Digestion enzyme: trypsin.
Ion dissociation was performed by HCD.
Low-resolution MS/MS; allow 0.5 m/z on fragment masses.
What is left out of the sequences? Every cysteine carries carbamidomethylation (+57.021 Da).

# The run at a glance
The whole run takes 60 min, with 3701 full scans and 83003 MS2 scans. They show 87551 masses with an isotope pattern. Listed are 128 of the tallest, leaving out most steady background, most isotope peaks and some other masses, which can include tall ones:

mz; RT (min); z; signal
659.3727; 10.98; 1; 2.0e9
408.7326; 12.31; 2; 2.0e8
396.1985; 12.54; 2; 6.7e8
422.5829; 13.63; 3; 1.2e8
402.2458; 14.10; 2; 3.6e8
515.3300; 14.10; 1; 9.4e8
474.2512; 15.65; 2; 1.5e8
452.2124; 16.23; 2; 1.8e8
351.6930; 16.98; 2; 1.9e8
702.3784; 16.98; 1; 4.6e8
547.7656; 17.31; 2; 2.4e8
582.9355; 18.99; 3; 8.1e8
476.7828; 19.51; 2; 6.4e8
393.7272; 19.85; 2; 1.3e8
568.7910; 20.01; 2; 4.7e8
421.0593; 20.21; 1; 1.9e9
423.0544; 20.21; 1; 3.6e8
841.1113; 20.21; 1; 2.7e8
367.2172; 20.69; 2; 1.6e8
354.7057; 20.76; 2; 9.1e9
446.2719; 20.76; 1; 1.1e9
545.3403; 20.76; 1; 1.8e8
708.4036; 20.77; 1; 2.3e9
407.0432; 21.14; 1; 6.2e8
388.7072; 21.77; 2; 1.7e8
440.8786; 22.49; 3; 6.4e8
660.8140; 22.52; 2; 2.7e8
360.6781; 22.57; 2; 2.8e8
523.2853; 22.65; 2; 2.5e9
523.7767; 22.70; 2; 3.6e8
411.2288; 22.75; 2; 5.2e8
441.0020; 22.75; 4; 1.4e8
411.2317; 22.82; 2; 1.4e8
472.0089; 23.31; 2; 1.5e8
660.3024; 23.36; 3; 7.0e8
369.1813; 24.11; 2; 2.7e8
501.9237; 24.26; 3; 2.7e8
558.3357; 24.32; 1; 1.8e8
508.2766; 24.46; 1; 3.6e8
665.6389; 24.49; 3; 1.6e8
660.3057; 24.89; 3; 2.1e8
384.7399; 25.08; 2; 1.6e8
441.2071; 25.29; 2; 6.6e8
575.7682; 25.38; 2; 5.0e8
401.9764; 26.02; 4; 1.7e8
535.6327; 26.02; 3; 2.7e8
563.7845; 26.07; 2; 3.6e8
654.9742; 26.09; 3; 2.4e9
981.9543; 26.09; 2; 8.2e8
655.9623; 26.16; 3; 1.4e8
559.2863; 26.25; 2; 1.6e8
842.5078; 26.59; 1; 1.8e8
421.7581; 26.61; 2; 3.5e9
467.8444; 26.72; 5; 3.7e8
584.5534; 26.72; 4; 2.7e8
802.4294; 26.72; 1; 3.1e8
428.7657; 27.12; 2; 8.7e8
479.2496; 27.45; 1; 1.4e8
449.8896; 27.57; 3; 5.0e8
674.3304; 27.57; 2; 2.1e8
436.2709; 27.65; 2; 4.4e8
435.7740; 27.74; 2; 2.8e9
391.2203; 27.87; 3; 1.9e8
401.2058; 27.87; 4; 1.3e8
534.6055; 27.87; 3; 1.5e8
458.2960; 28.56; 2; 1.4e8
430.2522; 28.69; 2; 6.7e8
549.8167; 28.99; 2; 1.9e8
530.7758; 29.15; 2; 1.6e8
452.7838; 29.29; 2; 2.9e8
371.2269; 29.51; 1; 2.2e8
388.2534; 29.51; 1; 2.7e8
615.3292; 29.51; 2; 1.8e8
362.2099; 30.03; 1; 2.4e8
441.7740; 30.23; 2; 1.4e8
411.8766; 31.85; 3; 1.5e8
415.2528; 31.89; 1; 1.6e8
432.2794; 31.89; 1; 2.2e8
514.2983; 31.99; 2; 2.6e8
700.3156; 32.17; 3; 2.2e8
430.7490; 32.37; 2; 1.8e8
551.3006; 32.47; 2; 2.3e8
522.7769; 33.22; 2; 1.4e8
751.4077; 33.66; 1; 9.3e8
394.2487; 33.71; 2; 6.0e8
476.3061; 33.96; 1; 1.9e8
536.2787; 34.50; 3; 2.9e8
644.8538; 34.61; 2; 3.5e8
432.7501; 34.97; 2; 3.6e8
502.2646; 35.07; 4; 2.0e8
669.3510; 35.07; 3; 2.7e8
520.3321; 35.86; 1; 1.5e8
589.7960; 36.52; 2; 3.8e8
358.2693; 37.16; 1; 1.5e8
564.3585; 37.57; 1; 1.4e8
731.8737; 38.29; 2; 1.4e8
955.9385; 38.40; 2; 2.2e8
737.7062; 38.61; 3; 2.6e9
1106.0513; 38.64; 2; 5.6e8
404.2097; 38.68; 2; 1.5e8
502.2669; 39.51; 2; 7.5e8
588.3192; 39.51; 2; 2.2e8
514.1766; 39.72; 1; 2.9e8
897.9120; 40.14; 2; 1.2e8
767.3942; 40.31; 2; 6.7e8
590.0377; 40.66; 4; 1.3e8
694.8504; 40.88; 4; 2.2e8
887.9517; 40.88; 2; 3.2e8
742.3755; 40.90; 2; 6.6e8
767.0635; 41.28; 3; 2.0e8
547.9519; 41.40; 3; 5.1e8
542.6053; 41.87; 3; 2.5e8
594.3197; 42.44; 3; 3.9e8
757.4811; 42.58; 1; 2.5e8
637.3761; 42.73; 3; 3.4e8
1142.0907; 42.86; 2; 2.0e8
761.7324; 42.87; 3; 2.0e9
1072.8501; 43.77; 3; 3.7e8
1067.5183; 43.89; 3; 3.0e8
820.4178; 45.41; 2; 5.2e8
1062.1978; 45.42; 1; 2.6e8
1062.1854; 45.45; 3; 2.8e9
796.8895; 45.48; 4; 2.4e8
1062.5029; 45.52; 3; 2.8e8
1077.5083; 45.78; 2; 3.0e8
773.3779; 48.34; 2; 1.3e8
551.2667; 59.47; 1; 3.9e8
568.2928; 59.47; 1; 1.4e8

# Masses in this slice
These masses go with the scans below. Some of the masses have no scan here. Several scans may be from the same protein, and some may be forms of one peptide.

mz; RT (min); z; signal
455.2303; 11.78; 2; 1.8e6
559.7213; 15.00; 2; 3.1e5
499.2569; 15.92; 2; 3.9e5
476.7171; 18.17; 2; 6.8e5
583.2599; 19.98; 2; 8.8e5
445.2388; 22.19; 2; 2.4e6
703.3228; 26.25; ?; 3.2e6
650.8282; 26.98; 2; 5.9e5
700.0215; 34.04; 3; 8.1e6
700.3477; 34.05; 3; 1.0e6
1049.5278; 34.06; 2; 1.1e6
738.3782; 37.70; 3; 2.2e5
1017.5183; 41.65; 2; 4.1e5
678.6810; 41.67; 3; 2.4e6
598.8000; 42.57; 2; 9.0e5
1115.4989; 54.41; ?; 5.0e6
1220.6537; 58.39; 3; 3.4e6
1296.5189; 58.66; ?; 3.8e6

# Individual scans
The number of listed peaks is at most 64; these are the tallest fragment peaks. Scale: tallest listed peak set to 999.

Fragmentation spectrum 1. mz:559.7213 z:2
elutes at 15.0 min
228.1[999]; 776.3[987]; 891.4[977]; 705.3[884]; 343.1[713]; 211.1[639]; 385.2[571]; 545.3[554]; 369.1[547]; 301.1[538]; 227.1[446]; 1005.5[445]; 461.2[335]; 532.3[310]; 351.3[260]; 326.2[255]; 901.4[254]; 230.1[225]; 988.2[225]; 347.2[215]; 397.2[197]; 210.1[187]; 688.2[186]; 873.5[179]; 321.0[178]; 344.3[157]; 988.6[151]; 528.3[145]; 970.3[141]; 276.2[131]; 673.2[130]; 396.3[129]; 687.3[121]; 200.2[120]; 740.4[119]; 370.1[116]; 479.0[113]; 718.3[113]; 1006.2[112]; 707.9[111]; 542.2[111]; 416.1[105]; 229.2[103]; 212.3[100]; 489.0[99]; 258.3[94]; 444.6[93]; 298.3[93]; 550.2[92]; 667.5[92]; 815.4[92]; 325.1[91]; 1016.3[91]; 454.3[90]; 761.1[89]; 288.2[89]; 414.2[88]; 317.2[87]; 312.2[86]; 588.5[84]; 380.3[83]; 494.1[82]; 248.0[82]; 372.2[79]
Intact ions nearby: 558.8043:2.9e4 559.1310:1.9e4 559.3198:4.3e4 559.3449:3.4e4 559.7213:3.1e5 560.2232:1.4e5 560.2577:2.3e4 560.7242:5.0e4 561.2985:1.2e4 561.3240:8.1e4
Possible sequences: {"LNDACCGTAH": 0.99}
Peaks accounted for: y2 = 227.1; y4 = 385.2; y5 = 545.3; y6 = 705.3; y7 = 776.3; y8 = 891.4; y9 = 1005.5; b2 = 228.1; b3 = 343.1; b4 = 414.2; b2-H2O = 210.1; b2-NH3 = 211.1; b3-H2O = 325.1; b3-NH3 = 326.2; b4-NH3 = 397.2; a2 = 200.2

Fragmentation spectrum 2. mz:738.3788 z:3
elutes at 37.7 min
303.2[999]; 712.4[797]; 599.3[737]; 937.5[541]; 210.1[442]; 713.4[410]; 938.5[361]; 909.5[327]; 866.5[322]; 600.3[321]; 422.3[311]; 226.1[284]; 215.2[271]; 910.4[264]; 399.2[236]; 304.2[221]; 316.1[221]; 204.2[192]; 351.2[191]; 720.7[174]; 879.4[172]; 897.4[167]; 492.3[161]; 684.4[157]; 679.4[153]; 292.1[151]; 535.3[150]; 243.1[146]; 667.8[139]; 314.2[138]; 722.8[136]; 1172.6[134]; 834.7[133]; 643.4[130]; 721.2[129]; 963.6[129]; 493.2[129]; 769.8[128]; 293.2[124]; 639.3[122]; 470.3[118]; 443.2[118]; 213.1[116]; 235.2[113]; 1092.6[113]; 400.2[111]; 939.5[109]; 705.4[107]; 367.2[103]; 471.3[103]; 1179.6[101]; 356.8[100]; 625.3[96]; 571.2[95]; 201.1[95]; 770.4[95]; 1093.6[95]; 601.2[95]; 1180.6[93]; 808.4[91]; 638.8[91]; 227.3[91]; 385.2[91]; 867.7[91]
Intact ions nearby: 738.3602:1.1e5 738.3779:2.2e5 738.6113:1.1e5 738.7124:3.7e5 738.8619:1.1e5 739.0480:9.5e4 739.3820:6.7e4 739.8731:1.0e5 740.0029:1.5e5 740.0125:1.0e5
Possible sequences: {"RQANELPGAPSQ(+0.98)EEAVIAFGK": 0.95}
Peaks accounted for: y2 = 204.2; y3 = 351.2; y4 = 422.3; y5 = 535.3; y7 = 705.4; y9 = 963.6; y10 = 1092.6; y11 = 1179.6; y12^2 = 638.8; y16^2 = 808.4; b4 = 470.3; b5 = 599.3; b6 = 712.4; b6^2 = 356.8; b8 = 866.5; b9 = 937.5; a6 = 684.4; a9 = 909.5; b5 iso1 = 600.3; b6 iso1 = 713.4; b8 iso1 = 867.7; b9 iso1 = 938.5; y10 iso1 = 1093.6; y11 iso1 = 1180.6

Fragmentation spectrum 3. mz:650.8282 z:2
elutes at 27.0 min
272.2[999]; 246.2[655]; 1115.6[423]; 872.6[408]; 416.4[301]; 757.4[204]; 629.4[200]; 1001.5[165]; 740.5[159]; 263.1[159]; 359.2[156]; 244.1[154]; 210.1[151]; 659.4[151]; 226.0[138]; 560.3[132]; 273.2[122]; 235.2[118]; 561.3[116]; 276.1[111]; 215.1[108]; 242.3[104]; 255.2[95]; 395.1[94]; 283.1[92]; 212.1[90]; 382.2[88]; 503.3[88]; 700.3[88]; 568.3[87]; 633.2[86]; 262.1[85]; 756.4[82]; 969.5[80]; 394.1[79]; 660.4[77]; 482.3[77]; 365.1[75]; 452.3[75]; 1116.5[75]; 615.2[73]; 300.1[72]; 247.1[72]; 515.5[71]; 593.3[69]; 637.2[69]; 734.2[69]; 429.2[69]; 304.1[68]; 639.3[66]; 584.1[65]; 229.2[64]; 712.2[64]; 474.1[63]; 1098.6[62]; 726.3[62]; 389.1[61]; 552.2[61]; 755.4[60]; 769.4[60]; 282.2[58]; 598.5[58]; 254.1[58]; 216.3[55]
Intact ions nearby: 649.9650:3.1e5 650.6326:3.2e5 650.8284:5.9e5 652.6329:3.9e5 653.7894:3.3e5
Possible sequences: {"GQNEDQNVGIKV": 0.99}
Peaks accounted for: y2 = 246.2; y3 = 359.2; y4 = 416.4; y5 = 515.5; y6 = 629.4; y7 = 757.4; y8 = 872.6; y9 = 1001.5; y10 = 1115.6; b3 = 300.1; b4 = 429.2; y2-NH3 = 229.2; y7-NH3 = 740.5; y10-NH3 = 1098.6; b3-H2O = 282.2; b3-NH3 = 283.1; b7-NH3 = 769.4; a3 = 272.2; y10 iso1 = 1116.5

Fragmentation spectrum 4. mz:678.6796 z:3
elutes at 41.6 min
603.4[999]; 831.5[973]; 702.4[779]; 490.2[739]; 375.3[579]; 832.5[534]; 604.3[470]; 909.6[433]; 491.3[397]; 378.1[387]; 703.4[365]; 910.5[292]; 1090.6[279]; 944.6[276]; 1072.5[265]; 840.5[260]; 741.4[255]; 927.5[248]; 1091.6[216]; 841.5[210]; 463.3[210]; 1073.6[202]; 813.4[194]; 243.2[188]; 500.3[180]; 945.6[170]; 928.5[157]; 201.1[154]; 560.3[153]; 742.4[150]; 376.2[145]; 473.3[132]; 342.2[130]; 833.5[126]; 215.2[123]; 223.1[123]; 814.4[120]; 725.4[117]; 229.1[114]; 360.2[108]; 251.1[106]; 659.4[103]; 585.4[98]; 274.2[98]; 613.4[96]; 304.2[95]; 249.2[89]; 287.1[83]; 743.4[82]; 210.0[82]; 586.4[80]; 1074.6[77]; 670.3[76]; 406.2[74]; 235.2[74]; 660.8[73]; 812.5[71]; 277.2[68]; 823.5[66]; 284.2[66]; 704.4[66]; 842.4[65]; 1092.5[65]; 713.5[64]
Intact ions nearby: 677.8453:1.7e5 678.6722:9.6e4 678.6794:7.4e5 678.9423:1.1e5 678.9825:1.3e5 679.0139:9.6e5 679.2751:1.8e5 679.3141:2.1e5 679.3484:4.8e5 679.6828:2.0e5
Possible sequences: {"ALYQHGAVSYIEVLDAER": 0.99}
Peaks accounted for: y2 = 304.2; y3 = 375.3; y4 = 490.2; y5 = 603.4; y6 = 702.4; y7 = 831.5; y8 = 944.6; b5 = 613.4; b6 = 670.3; b7 = 741.4; b8 = 840.5; b9 = 927.5; b10 = 1090.6; y2-NH3 = 287.1; y7-H2O = 813.4; b8-NH3 = 823.5; b10-H2O = 1072.5; a7 = 713.5; a8 = 812.5; y5-H2O or a5 = 585.4; y3 iso1 = 376.2; y5 iso1 = 604.3; y6 iso1 = 703.4; b7 iso1 = 742.4; y7 iso1 = 832.5; b9 iso1 = 928.5; y8 iso1 = 945.6; b10-H2O iso1 = 1073.6; b10 iso1 = 1091.6

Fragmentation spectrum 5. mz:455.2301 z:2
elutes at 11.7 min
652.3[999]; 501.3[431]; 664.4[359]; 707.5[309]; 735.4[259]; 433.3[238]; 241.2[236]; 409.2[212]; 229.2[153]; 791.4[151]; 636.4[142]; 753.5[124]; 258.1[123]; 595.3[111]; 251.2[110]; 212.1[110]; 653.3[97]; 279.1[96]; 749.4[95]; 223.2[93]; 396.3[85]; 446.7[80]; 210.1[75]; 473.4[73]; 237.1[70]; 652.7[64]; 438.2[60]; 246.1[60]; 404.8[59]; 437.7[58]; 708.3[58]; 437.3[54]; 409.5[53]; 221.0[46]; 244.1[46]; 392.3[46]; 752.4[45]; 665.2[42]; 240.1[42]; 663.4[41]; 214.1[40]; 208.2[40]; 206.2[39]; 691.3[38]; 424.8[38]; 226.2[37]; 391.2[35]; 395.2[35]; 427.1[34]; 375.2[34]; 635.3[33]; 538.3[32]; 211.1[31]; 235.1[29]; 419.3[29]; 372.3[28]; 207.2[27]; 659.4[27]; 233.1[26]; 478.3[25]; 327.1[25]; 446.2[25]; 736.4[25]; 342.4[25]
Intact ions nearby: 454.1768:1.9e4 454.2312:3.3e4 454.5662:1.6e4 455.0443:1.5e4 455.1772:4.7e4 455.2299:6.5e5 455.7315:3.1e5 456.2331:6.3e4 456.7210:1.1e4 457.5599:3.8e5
Possible sequences: {"TRGGEYAR": 0.99}
Peaks accounted for: y2 = 246.1; y3 = 409.2; y4 = 538.3; y5 = 595.3; y6 = 652.3; b2 = 258.1; b4 = 372.3; b5 = 501.3; b5^2 = 251.2; b6 = 664.4; b7 = 735.4; y2-NH3 = 229.2; y3-H2O = 391.2; y3-NH3 = 392.3; y6-NH3 = 635.3; y7-NH3 = 791.4; b2-H2O = 240.1; b2-NH3 = 241.2; b6 iso1 = 665.2; b7 iso1 = 736.4

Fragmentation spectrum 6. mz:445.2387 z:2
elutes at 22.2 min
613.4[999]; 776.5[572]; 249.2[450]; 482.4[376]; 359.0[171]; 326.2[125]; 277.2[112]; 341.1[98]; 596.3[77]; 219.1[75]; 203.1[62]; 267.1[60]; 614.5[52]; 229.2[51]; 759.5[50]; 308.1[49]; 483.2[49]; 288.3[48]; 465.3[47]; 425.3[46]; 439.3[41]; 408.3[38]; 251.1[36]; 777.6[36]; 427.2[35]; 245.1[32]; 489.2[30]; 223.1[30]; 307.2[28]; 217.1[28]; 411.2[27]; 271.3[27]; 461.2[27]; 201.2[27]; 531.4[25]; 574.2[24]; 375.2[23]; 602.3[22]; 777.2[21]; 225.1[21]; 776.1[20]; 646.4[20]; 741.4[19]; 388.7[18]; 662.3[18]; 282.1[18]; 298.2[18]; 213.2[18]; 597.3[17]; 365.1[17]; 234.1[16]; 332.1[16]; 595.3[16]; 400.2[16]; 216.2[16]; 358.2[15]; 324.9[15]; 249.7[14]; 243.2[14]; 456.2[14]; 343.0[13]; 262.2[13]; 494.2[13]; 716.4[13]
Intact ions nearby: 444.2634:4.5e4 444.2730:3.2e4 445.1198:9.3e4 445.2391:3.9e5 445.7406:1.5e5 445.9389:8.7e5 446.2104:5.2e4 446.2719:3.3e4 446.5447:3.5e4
Possible sequences: {"IYMGHLR": 0.99}
Peaks accounted for: y2 = 288.3; y3 = 425.3; y4 = 482.4; y5 = 613.4; y5^2 = 307.2; y6 = 776.5; b2 = 277.2; b5 = 602.3; y2-NH3 = 271.3; y6-NH3 = 759.5; a2 = 249.2; y4 iso1 = 483.2; y5 iso1 = 614.5

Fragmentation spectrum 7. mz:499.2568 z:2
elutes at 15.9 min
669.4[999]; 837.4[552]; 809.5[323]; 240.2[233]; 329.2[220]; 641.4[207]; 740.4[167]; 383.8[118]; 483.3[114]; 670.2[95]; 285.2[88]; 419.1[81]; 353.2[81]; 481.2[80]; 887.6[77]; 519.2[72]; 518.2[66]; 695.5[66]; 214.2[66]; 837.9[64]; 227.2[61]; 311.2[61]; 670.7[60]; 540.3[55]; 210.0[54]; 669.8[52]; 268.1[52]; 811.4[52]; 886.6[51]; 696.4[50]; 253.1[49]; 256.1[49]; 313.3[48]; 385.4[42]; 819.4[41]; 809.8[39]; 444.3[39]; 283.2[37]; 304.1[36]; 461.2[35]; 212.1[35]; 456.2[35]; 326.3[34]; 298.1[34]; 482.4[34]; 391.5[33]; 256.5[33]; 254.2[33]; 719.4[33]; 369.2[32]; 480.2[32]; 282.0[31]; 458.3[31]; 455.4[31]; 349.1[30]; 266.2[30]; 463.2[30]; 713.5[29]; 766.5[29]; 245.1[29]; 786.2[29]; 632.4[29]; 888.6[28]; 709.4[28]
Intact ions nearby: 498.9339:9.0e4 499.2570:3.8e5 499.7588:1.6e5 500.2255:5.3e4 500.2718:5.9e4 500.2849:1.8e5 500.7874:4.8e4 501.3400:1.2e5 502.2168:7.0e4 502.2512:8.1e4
Possible sequences: {"GRAPTGEPAAA": 0.99}
Peaks accounted for: y4 = 329.2; y5 = 458.3; b3 = 285.2; b5 = 483.3; b6 = 540.3; b7 = 669.4; b8^2 = 383.8; b9 = 837.4; y4-H2O = 311.2; b3-NH3 = 268.1; b9-H2O = 819.4; a7 = 641.4; a9 = 809.5

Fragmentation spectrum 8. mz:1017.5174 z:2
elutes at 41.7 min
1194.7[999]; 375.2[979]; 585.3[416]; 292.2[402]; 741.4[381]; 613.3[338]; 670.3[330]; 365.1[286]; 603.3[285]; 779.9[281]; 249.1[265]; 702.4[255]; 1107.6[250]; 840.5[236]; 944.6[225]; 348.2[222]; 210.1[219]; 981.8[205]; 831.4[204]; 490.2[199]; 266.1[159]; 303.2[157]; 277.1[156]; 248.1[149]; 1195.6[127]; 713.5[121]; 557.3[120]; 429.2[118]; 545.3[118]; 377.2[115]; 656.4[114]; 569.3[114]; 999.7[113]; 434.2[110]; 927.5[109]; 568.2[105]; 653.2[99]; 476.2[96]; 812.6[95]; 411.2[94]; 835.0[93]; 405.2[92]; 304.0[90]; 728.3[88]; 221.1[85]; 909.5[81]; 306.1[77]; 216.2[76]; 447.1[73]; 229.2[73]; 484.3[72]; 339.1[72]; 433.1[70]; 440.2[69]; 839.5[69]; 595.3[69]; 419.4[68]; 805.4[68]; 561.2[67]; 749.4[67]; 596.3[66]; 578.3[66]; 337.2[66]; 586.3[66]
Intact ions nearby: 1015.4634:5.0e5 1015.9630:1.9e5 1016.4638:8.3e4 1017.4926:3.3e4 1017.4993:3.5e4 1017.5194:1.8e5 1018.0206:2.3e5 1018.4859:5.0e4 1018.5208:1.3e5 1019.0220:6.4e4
The same neutral mass as scan 4, at another charge and at about the same time. Recurring here: that scan's b8, b9, y3, y4, y5, y6, y7 and y8.
Possible sequences: {"ALYQHGAVSYIEVLDAER": 0.99}
Peaks accounted for: y3 = 375.2; y4 = 490.2; y5 = 603.3; y6 = 702.4; y7 = 831.4; y8 = 944.6; y9 = 1107.6; y10 = 1194.7; y14^2 = 779.9; b3 = 348.2; b4 = 476.2; b5 = 613.3; b6 = 670.3; b7 = 741.4; b8 = 840.5; b9 = 927.5; b5-H2O = 595.3; b6-NH3 = 653.2; b9-H2O = 909.5; a7 = 713.5; a5 or y5-H2O = 585.3; y10 iso1 = 1195.6

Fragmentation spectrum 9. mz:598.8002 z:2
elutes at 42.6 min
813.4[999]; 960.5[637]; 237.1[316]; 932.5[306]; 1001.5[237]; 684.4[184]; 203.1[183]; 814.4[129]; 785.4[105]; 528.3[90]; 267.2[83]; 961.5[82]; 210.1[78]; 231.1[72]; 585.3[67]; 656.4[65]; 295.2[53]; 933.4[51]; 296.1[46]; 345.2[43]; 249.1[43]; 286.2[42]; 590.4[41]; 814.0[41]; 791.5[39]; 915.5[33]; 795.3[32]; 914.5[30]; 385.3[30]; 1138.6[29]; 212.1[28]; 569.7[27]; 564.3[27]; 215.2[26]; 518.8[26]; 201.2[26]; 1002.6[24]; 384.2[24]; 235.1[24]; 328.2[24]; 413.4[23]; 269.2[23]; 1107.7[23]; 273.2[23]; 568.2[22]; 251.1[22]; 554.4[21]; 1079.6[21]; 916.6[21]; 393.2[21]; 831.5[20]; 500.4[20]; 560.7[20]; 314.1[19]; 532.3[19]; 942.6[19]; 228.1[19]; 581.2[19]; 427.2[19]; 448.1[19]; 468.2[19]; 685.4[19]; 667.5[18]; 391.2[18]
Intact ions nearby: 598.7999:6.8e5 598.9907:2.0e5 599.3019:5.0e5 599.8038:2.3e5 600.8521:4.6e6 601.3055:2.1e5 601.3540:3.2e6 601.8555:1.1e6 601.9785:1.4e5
Possible sequences: {"ERIEGVEFFA": 0.99}
Peaks accounted for: y2 = 237.1; y3 = 384.2; b2 = 286.2; b4 = 528.3; b5 = 585.3; b6 = 684.4; b7 = 813.4; b8 = 960.5; b9 = 1107.7; b2-NH3 = 269.2; b5-NH3 = 568.2; a4 = 500.4; a6 = 656.4; a7 = 785.4; a8 = 932.5; a9 = 1079.6; b6 iso1 = 685.4; b8 iso1 = 961.5

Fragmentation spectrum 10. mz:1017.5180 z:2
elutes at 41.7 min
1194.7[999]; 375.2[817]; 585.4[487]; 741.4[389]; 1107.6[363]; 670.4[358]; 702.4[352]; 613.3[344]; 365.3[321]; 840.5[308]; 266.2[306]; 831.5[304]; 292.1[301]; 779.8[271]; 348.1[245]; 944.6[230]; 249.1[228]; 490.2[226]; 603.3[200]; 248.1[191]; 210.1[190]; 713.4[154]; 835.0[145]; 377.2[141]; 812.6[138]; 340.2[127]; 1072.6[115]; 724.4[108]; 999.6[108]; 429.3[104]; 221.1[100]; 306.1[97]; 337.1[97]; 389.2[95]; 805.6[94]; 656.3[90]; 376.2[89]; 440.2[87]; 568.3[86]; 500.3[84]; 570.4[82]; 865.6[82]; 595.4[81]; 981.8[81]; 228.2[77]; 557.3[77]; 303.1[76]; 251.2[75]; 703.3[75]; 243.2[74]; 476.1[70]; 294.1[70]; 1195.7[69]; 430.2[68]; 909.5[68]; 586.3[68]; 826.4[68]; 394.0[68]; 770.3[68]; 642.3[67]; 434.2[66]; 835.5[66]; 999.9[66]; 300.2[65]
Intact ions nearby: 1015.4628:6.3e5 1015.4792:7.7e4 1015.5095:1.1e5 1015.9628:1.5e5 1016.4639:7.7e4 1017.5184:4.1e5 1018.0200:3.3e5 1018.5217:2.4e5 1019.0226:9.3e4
Same precursor as scan 8 and at about the same time. Recurring here: scan 8's y3, y4, y5, y6, y7, y8, y9 and y10.
Possible sequences: {"ALYQHGAVSYIEVLDAER": 0.99}
Peaks accounted for: y3 = 375.2; y4 = 490.2; y5 = 603.3; y6 = 702.4; y7 = 831.5; y8 = 944.6; y9 = 1107.6; y10 = 1194.7; b3 = 348.1; b5 = 613.3; b6 = 670.4; b7 = 741.4; b8 = 840.5; y15-H2O^2 = 835.0; b5-H2O = 595.4; b7-NH3 = 724.4; b9-H2O = 909.5; b10-H2O = 1072.6; a6 = 642.3; a7 = 713.4; y3 iso1 = 376.2; y6 iso1 = 703.3; y10 iso1 = 1195.7

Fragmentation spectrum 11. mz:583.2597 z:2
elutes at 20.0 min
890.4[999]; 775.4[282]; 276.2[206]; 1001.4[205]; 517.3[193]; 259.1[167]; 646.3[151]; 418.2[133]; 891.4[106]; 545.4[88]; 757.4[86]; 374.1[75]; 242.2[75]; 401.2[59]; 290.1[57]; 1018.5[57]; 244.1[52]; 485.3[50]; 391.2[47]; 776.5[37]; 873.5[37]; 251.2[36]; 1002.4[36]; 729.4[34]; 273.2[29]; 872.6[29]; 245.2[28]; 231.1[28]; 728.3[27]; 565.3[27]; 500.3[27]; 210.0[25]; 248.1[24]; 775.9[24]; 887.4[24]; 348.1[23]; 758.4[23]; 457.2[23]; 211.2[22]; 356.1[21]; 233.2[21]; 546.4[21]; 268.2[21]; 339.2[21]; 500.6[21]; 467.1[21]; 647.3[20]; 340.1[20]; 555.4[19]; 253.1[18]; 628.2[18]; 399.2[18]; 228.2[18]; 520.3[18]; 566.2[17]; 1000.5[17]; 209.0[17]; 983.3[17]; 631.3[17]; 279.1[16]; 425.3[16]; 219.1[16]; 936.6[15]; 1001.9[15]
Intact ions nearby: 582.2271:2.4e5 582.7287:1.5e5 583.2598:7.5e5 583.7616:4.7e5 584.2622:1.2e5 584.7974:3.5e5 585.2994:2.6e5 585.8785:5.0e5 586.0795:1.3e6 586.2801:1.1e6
Possible sequences: {"FQDEEVQRD": 0.99}
Peaks accounted for: y2 = 290.1; y3 = 418.2; y4 = 517.3; y5 = 646.3; y6 = 775.4; y7 = 890.4; y8 = 1018.5; b2 = 276.2; b3 = 391.2; y2-NH3 = 273.2; y3-NH3 = 401.2; y4-NH3 = 500.3; y6-H2O = 757.4; y7-NH3 = 873.5; y8-NH3 = 1001.4; b2-NH3 = 259.1; b3-NH3 = 374.1; b5-H2O = 631.3; a2 = 248.1; y5 iso1 = 647.3; y7 iso1 = 891.4

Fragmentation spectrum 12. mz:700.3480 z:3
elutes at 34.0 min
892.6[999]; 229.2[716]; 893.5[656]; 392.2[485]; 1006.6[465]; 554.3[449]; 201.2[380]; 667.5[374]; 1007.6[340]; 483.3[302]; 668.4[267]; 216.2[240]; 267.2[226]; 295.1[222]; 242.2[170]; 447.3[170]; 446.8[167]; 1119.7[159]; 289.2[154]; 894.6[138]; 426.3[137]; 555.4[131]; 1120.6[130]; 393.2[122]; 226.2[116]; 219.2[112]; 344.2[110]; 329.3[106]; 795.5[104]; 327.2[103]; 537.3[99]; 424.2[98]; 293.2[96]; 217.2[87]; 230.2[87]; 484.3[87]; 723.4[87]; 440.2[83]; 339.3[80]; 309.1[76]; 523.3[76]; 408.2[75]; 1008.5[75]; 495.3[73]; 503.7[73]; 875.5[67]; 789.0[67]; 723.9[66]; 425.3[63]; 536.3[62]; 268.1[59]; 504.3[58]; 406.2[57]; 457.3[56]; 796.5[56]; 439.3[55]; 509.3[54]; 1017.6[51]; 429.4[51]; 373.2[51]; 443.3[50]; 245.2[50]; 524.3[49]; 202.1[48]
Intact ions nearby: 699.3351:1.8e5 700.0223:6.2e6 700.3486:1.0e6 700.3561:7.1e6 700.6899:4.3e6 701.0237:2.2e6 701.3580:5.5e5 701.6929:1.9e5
Possible sequences: {"VEYMLQSQIN(+0.98)PQLAGHGGR": 0.55, "VEYMLQSQINPQ(+0.98)LAGHGGR": 0.25, "VEYMLQSQ(+0.98)INPQLAGHGGR": 0.15}
Fragments explained for the leading candidate: y3 = 289.2; y4 = 426.3; y5 = 483.3; y5^2 = 242.2; y6 = 554.3; y7 = 667.5; y8 = 795.5; y9 = 892.6; y9^2 = 446.8; y10^2 = 504.3; y15^2 = 789.0; b2 = 229.2; b3 = 392.2; b4 = 523.3; y4-H2O = 408.2; y6-H2O = 536.3; y6-NH3 = 537.3; y9-NH3 = 875.5; y14-H2O^2 = 723.4; a2 = 201.2; b3 iso1 = 393.2; y5 iso1 = 484.3; y6 iso1 = 555.4; y8 iso1 = 796.5; y9 iso1 = 893.5

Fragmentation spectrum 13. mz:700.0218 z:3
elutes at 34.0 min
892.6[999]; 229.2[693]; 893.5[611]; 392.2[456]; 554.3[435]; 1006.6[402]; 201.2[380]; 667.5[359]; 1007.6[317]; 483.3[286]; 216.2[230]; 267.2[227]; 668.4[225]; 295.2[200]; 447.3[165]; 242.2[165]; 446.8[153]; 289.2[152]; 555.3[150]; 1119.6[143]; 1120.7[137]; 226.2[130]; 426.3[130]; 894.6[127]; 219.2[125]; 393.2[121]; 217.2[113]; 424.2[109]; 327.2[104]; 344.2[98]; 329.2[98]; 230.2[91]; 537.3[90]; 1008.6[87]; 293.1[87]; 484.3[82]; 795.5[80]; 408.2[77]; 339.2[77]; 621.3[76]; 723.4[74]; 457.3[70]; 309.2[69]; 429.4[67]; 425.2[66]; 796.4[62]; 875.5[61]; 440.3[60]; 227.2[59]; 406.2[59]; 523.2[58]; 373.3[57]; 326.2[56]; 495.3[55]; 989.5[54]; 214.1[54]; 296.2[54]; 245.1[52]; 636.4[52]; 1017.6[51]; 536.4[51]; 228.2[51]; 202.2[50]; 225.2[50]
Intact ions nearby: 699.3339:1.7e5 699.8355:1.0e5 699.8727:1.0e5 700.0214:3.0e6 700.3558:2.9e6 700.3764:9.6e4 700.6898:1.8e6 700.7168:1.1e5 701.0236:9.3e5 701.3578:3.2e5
Possible sequences: {"VEYMLQSQINPQLAGHGGR": 0.99}
Peaks accounted for: y3 = 289.2; y4 = 426.3; y5 = 483.3; y5^2 = 242.2; y6 = 554.3; y7 = 667.5; y8 = 795.5; y9 = 892.6; y9^2 = 446.8; y10 = 1006.6; y11 = 1119.6; b2 = 229.2; b3 = 392.2; b4 = 523.2; b5 = 636.4; y4-H2O = 408.2; y6-H2O = 536.4; y6-NH3 = 537.3; y9-NH3 = 875.5; a2 = 201.2; b3 iso1 = 393.2; y5 iso1 = 484.3; y6 iso1 = 555.3; y9 iso1 = 893.5; y10 iso1 = 1007.6

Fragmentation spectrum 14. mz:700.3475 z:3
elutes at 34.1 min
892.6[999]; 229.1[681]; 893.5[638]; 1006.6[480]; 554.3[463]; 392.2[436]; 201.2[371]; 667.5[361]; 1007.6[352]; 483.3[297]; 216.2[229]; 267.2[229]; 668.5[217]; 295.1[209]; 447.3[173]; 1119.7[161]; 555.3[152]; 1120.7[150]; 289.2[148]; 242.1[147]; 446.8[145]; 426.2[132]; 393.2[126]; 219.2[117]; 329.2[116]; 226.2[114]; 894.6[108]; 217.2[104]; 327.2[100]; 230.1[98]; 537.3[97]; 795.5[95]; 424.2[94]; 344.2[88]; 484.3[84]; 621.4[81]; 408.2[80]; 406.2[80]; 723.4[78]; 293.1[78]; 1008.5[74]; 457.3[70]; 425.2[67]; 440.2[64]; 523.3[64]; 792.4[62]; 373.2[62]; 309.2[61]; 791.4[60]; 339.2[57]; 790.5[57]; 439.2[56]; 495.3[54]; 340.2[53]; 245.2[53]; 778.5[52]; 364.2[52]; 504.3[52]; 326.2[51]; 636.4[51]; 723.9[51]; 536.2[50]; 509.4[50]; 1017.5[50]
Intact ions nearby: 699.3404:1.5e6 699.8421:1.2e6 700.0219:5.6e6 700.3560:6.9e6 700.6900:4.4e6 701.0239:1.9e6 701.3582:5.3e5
Relative to scan 13, the neutral mass is about 0.98 Da heavier. The peaks in common include that scan's y3, y4, y5, y5^2, y6, y8, y9 and y9^2.
Possible sequences: {"VEYMLQSQIN(+0.98)PQLAGHGGR": 0.75, "VEYMLQSQINPQ(+0.98)LAGHGGR": 0.15, "VEYMLQSQ(+0.98)INPQLAGHGGR": 0.05}
Fragments explained for the leading candidate: y3 = 289.2; y4 = 426.2; y5 = 483.3; y5^2 = 242.1; y6 = 554.3; y8 = 795.5; y9 = 892.6; y9^2 = 446.8; y10^2 = 504.3; b2 = 229.1; b3 = 392.2; b4 = 523.3; b5 = 636.4; y4-H2O = 408.2; y6-H2O = 536.2; y6-NH3 = 537.3; y8-NH3 = 778.5; y14-H2O^2 = 723.4; a2 = 201.2; a3 = 364.2; y7 or y18^3 = 667.5; b3 iso1 = 393.2; y5 iso1 = 484.3; y6 iso1 = 555.3; y9 iso1 = 893.5

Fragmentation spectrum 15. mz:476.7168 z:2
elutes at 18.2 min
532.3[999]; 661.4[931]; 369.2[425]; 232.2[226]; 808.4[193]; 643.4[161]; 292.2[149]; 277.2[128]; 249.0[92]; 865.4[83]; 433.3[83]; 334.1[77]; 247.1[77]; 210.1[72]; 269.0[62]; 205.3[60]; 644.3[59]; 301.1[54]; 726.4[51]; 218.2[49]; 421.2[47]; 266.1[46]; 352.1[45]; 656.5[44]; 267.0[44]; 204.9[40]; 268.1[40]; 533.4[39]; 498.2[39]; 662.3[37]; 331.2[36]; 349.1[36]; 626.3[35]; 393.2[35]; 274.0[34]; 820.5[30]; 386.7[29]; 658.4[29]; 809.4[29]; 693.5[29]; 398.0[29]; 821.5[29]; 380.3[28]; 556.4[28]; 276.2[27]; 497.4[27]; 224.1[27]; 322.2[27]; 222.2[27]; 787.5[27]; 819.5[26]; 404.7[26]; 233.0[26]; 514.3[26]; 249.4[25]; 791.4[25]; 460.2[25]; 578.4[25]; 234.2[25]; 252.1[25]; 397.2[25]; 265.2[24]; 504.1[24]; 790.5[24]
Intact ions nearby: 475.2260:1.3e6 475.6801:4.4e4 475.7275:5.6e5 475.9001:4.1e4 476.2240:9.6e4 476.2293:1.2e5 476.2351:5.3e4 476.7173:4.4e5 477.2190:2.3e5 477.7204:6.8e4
Possible sequences: {"SGFQ(+0.98)YHGR": 0.99}
Peaks accounted for: y2 = 232.2; y3 = 369.2; y4 = 532.3; y5 = 661.4; y6 = 808.4; y7 = 865.4; y7^2 = 433.3; b3 = 292.2; b4 = 421.2; y5-H2O = 643.4; y6-NH3 = 791.4; a4 = 393.2; y4 iso1 = 533.4; y5 iso1 = 662.3; y6 iso1 = 809.4

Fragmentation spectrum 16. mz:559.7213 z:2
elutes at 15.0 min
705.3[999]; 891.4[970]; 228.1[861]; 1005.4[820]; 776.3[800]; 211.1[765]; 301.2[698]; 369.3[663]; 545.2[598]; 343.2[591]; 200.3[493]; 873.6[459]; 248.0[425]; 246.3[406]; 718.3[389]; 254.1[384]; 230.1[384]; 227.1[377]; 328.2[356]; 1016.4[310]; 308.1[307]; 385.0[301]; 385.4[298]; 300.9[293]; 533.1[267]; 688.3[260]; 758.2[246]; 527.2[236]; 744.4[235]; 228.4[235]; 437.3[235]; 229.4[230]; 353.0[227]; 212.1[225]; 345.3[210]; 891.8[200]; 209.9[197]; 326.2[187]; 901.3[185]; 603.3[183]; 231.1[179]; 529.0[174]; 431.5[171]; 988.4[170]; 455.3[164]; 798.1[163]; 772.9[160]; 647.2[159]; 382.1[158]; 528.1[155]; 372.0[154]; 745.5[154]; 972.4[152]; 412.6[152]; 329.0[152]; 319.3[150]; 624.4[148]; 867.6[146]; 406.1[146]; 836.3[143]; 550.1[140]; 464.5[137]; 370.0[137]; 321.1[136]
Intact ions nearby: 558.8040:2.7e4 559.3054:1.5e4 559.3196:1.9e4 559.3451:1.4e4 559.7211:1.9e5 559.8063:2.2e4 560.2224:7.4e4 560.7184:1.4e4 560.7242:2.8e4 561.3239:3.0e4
Same precursor as scan 1 and at about the same time. Shared peaks include scan 1's b3, y2, y4, y5, y6, y7, y8 and y9.
Possible sequences: {"LNDACCGTAH": 0.99}
Peaks accounted for: y2 = 227.1; y3 = 328.2; y4 = 385.4; y5 = 545.2; y6 = 705.3; y7 = 776.3; y8 = 891.4; y9 = 1005.4; b2 = 228.1; b3 = 343.2; y5-H2O = 527.2; b2-NH3 = 211.1; b3-NH3 = 326.2; a2 = 200.3

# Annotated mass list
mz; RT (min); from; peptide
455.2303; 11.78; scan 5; TRGGEYAR
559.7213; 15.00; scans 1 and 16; LNDACCGTAH
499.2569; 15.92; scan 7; GRAPTGEPAAA
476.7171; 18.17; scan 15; SGFQ(+0.98)YHGR
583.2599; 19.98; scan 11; FQDEEVQRD
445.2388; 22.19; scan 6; IYMGHLR
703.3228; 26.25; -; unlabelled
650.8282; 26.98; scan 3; GQNEDQNVGIKV
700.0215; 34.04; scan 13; VEYMLQSQINPQLAGHGGR
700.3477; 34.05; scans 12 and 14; VEYMLQSQIN(+0.98)PQLAGHGGR (site uncertain)
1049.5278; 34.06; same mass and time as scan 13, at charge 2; VEYMLQSQINPQLAGHGGR
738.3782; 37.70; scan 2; RQANELPGAPSQ(+0.98)EEAVIAFGK
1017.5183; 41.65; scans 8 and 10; ALYQHGAVSYIEVLDAER
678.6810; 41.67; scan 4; ALYQHGAVSYIEVLDAER
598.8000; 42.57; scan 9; ERIEGVEFFA
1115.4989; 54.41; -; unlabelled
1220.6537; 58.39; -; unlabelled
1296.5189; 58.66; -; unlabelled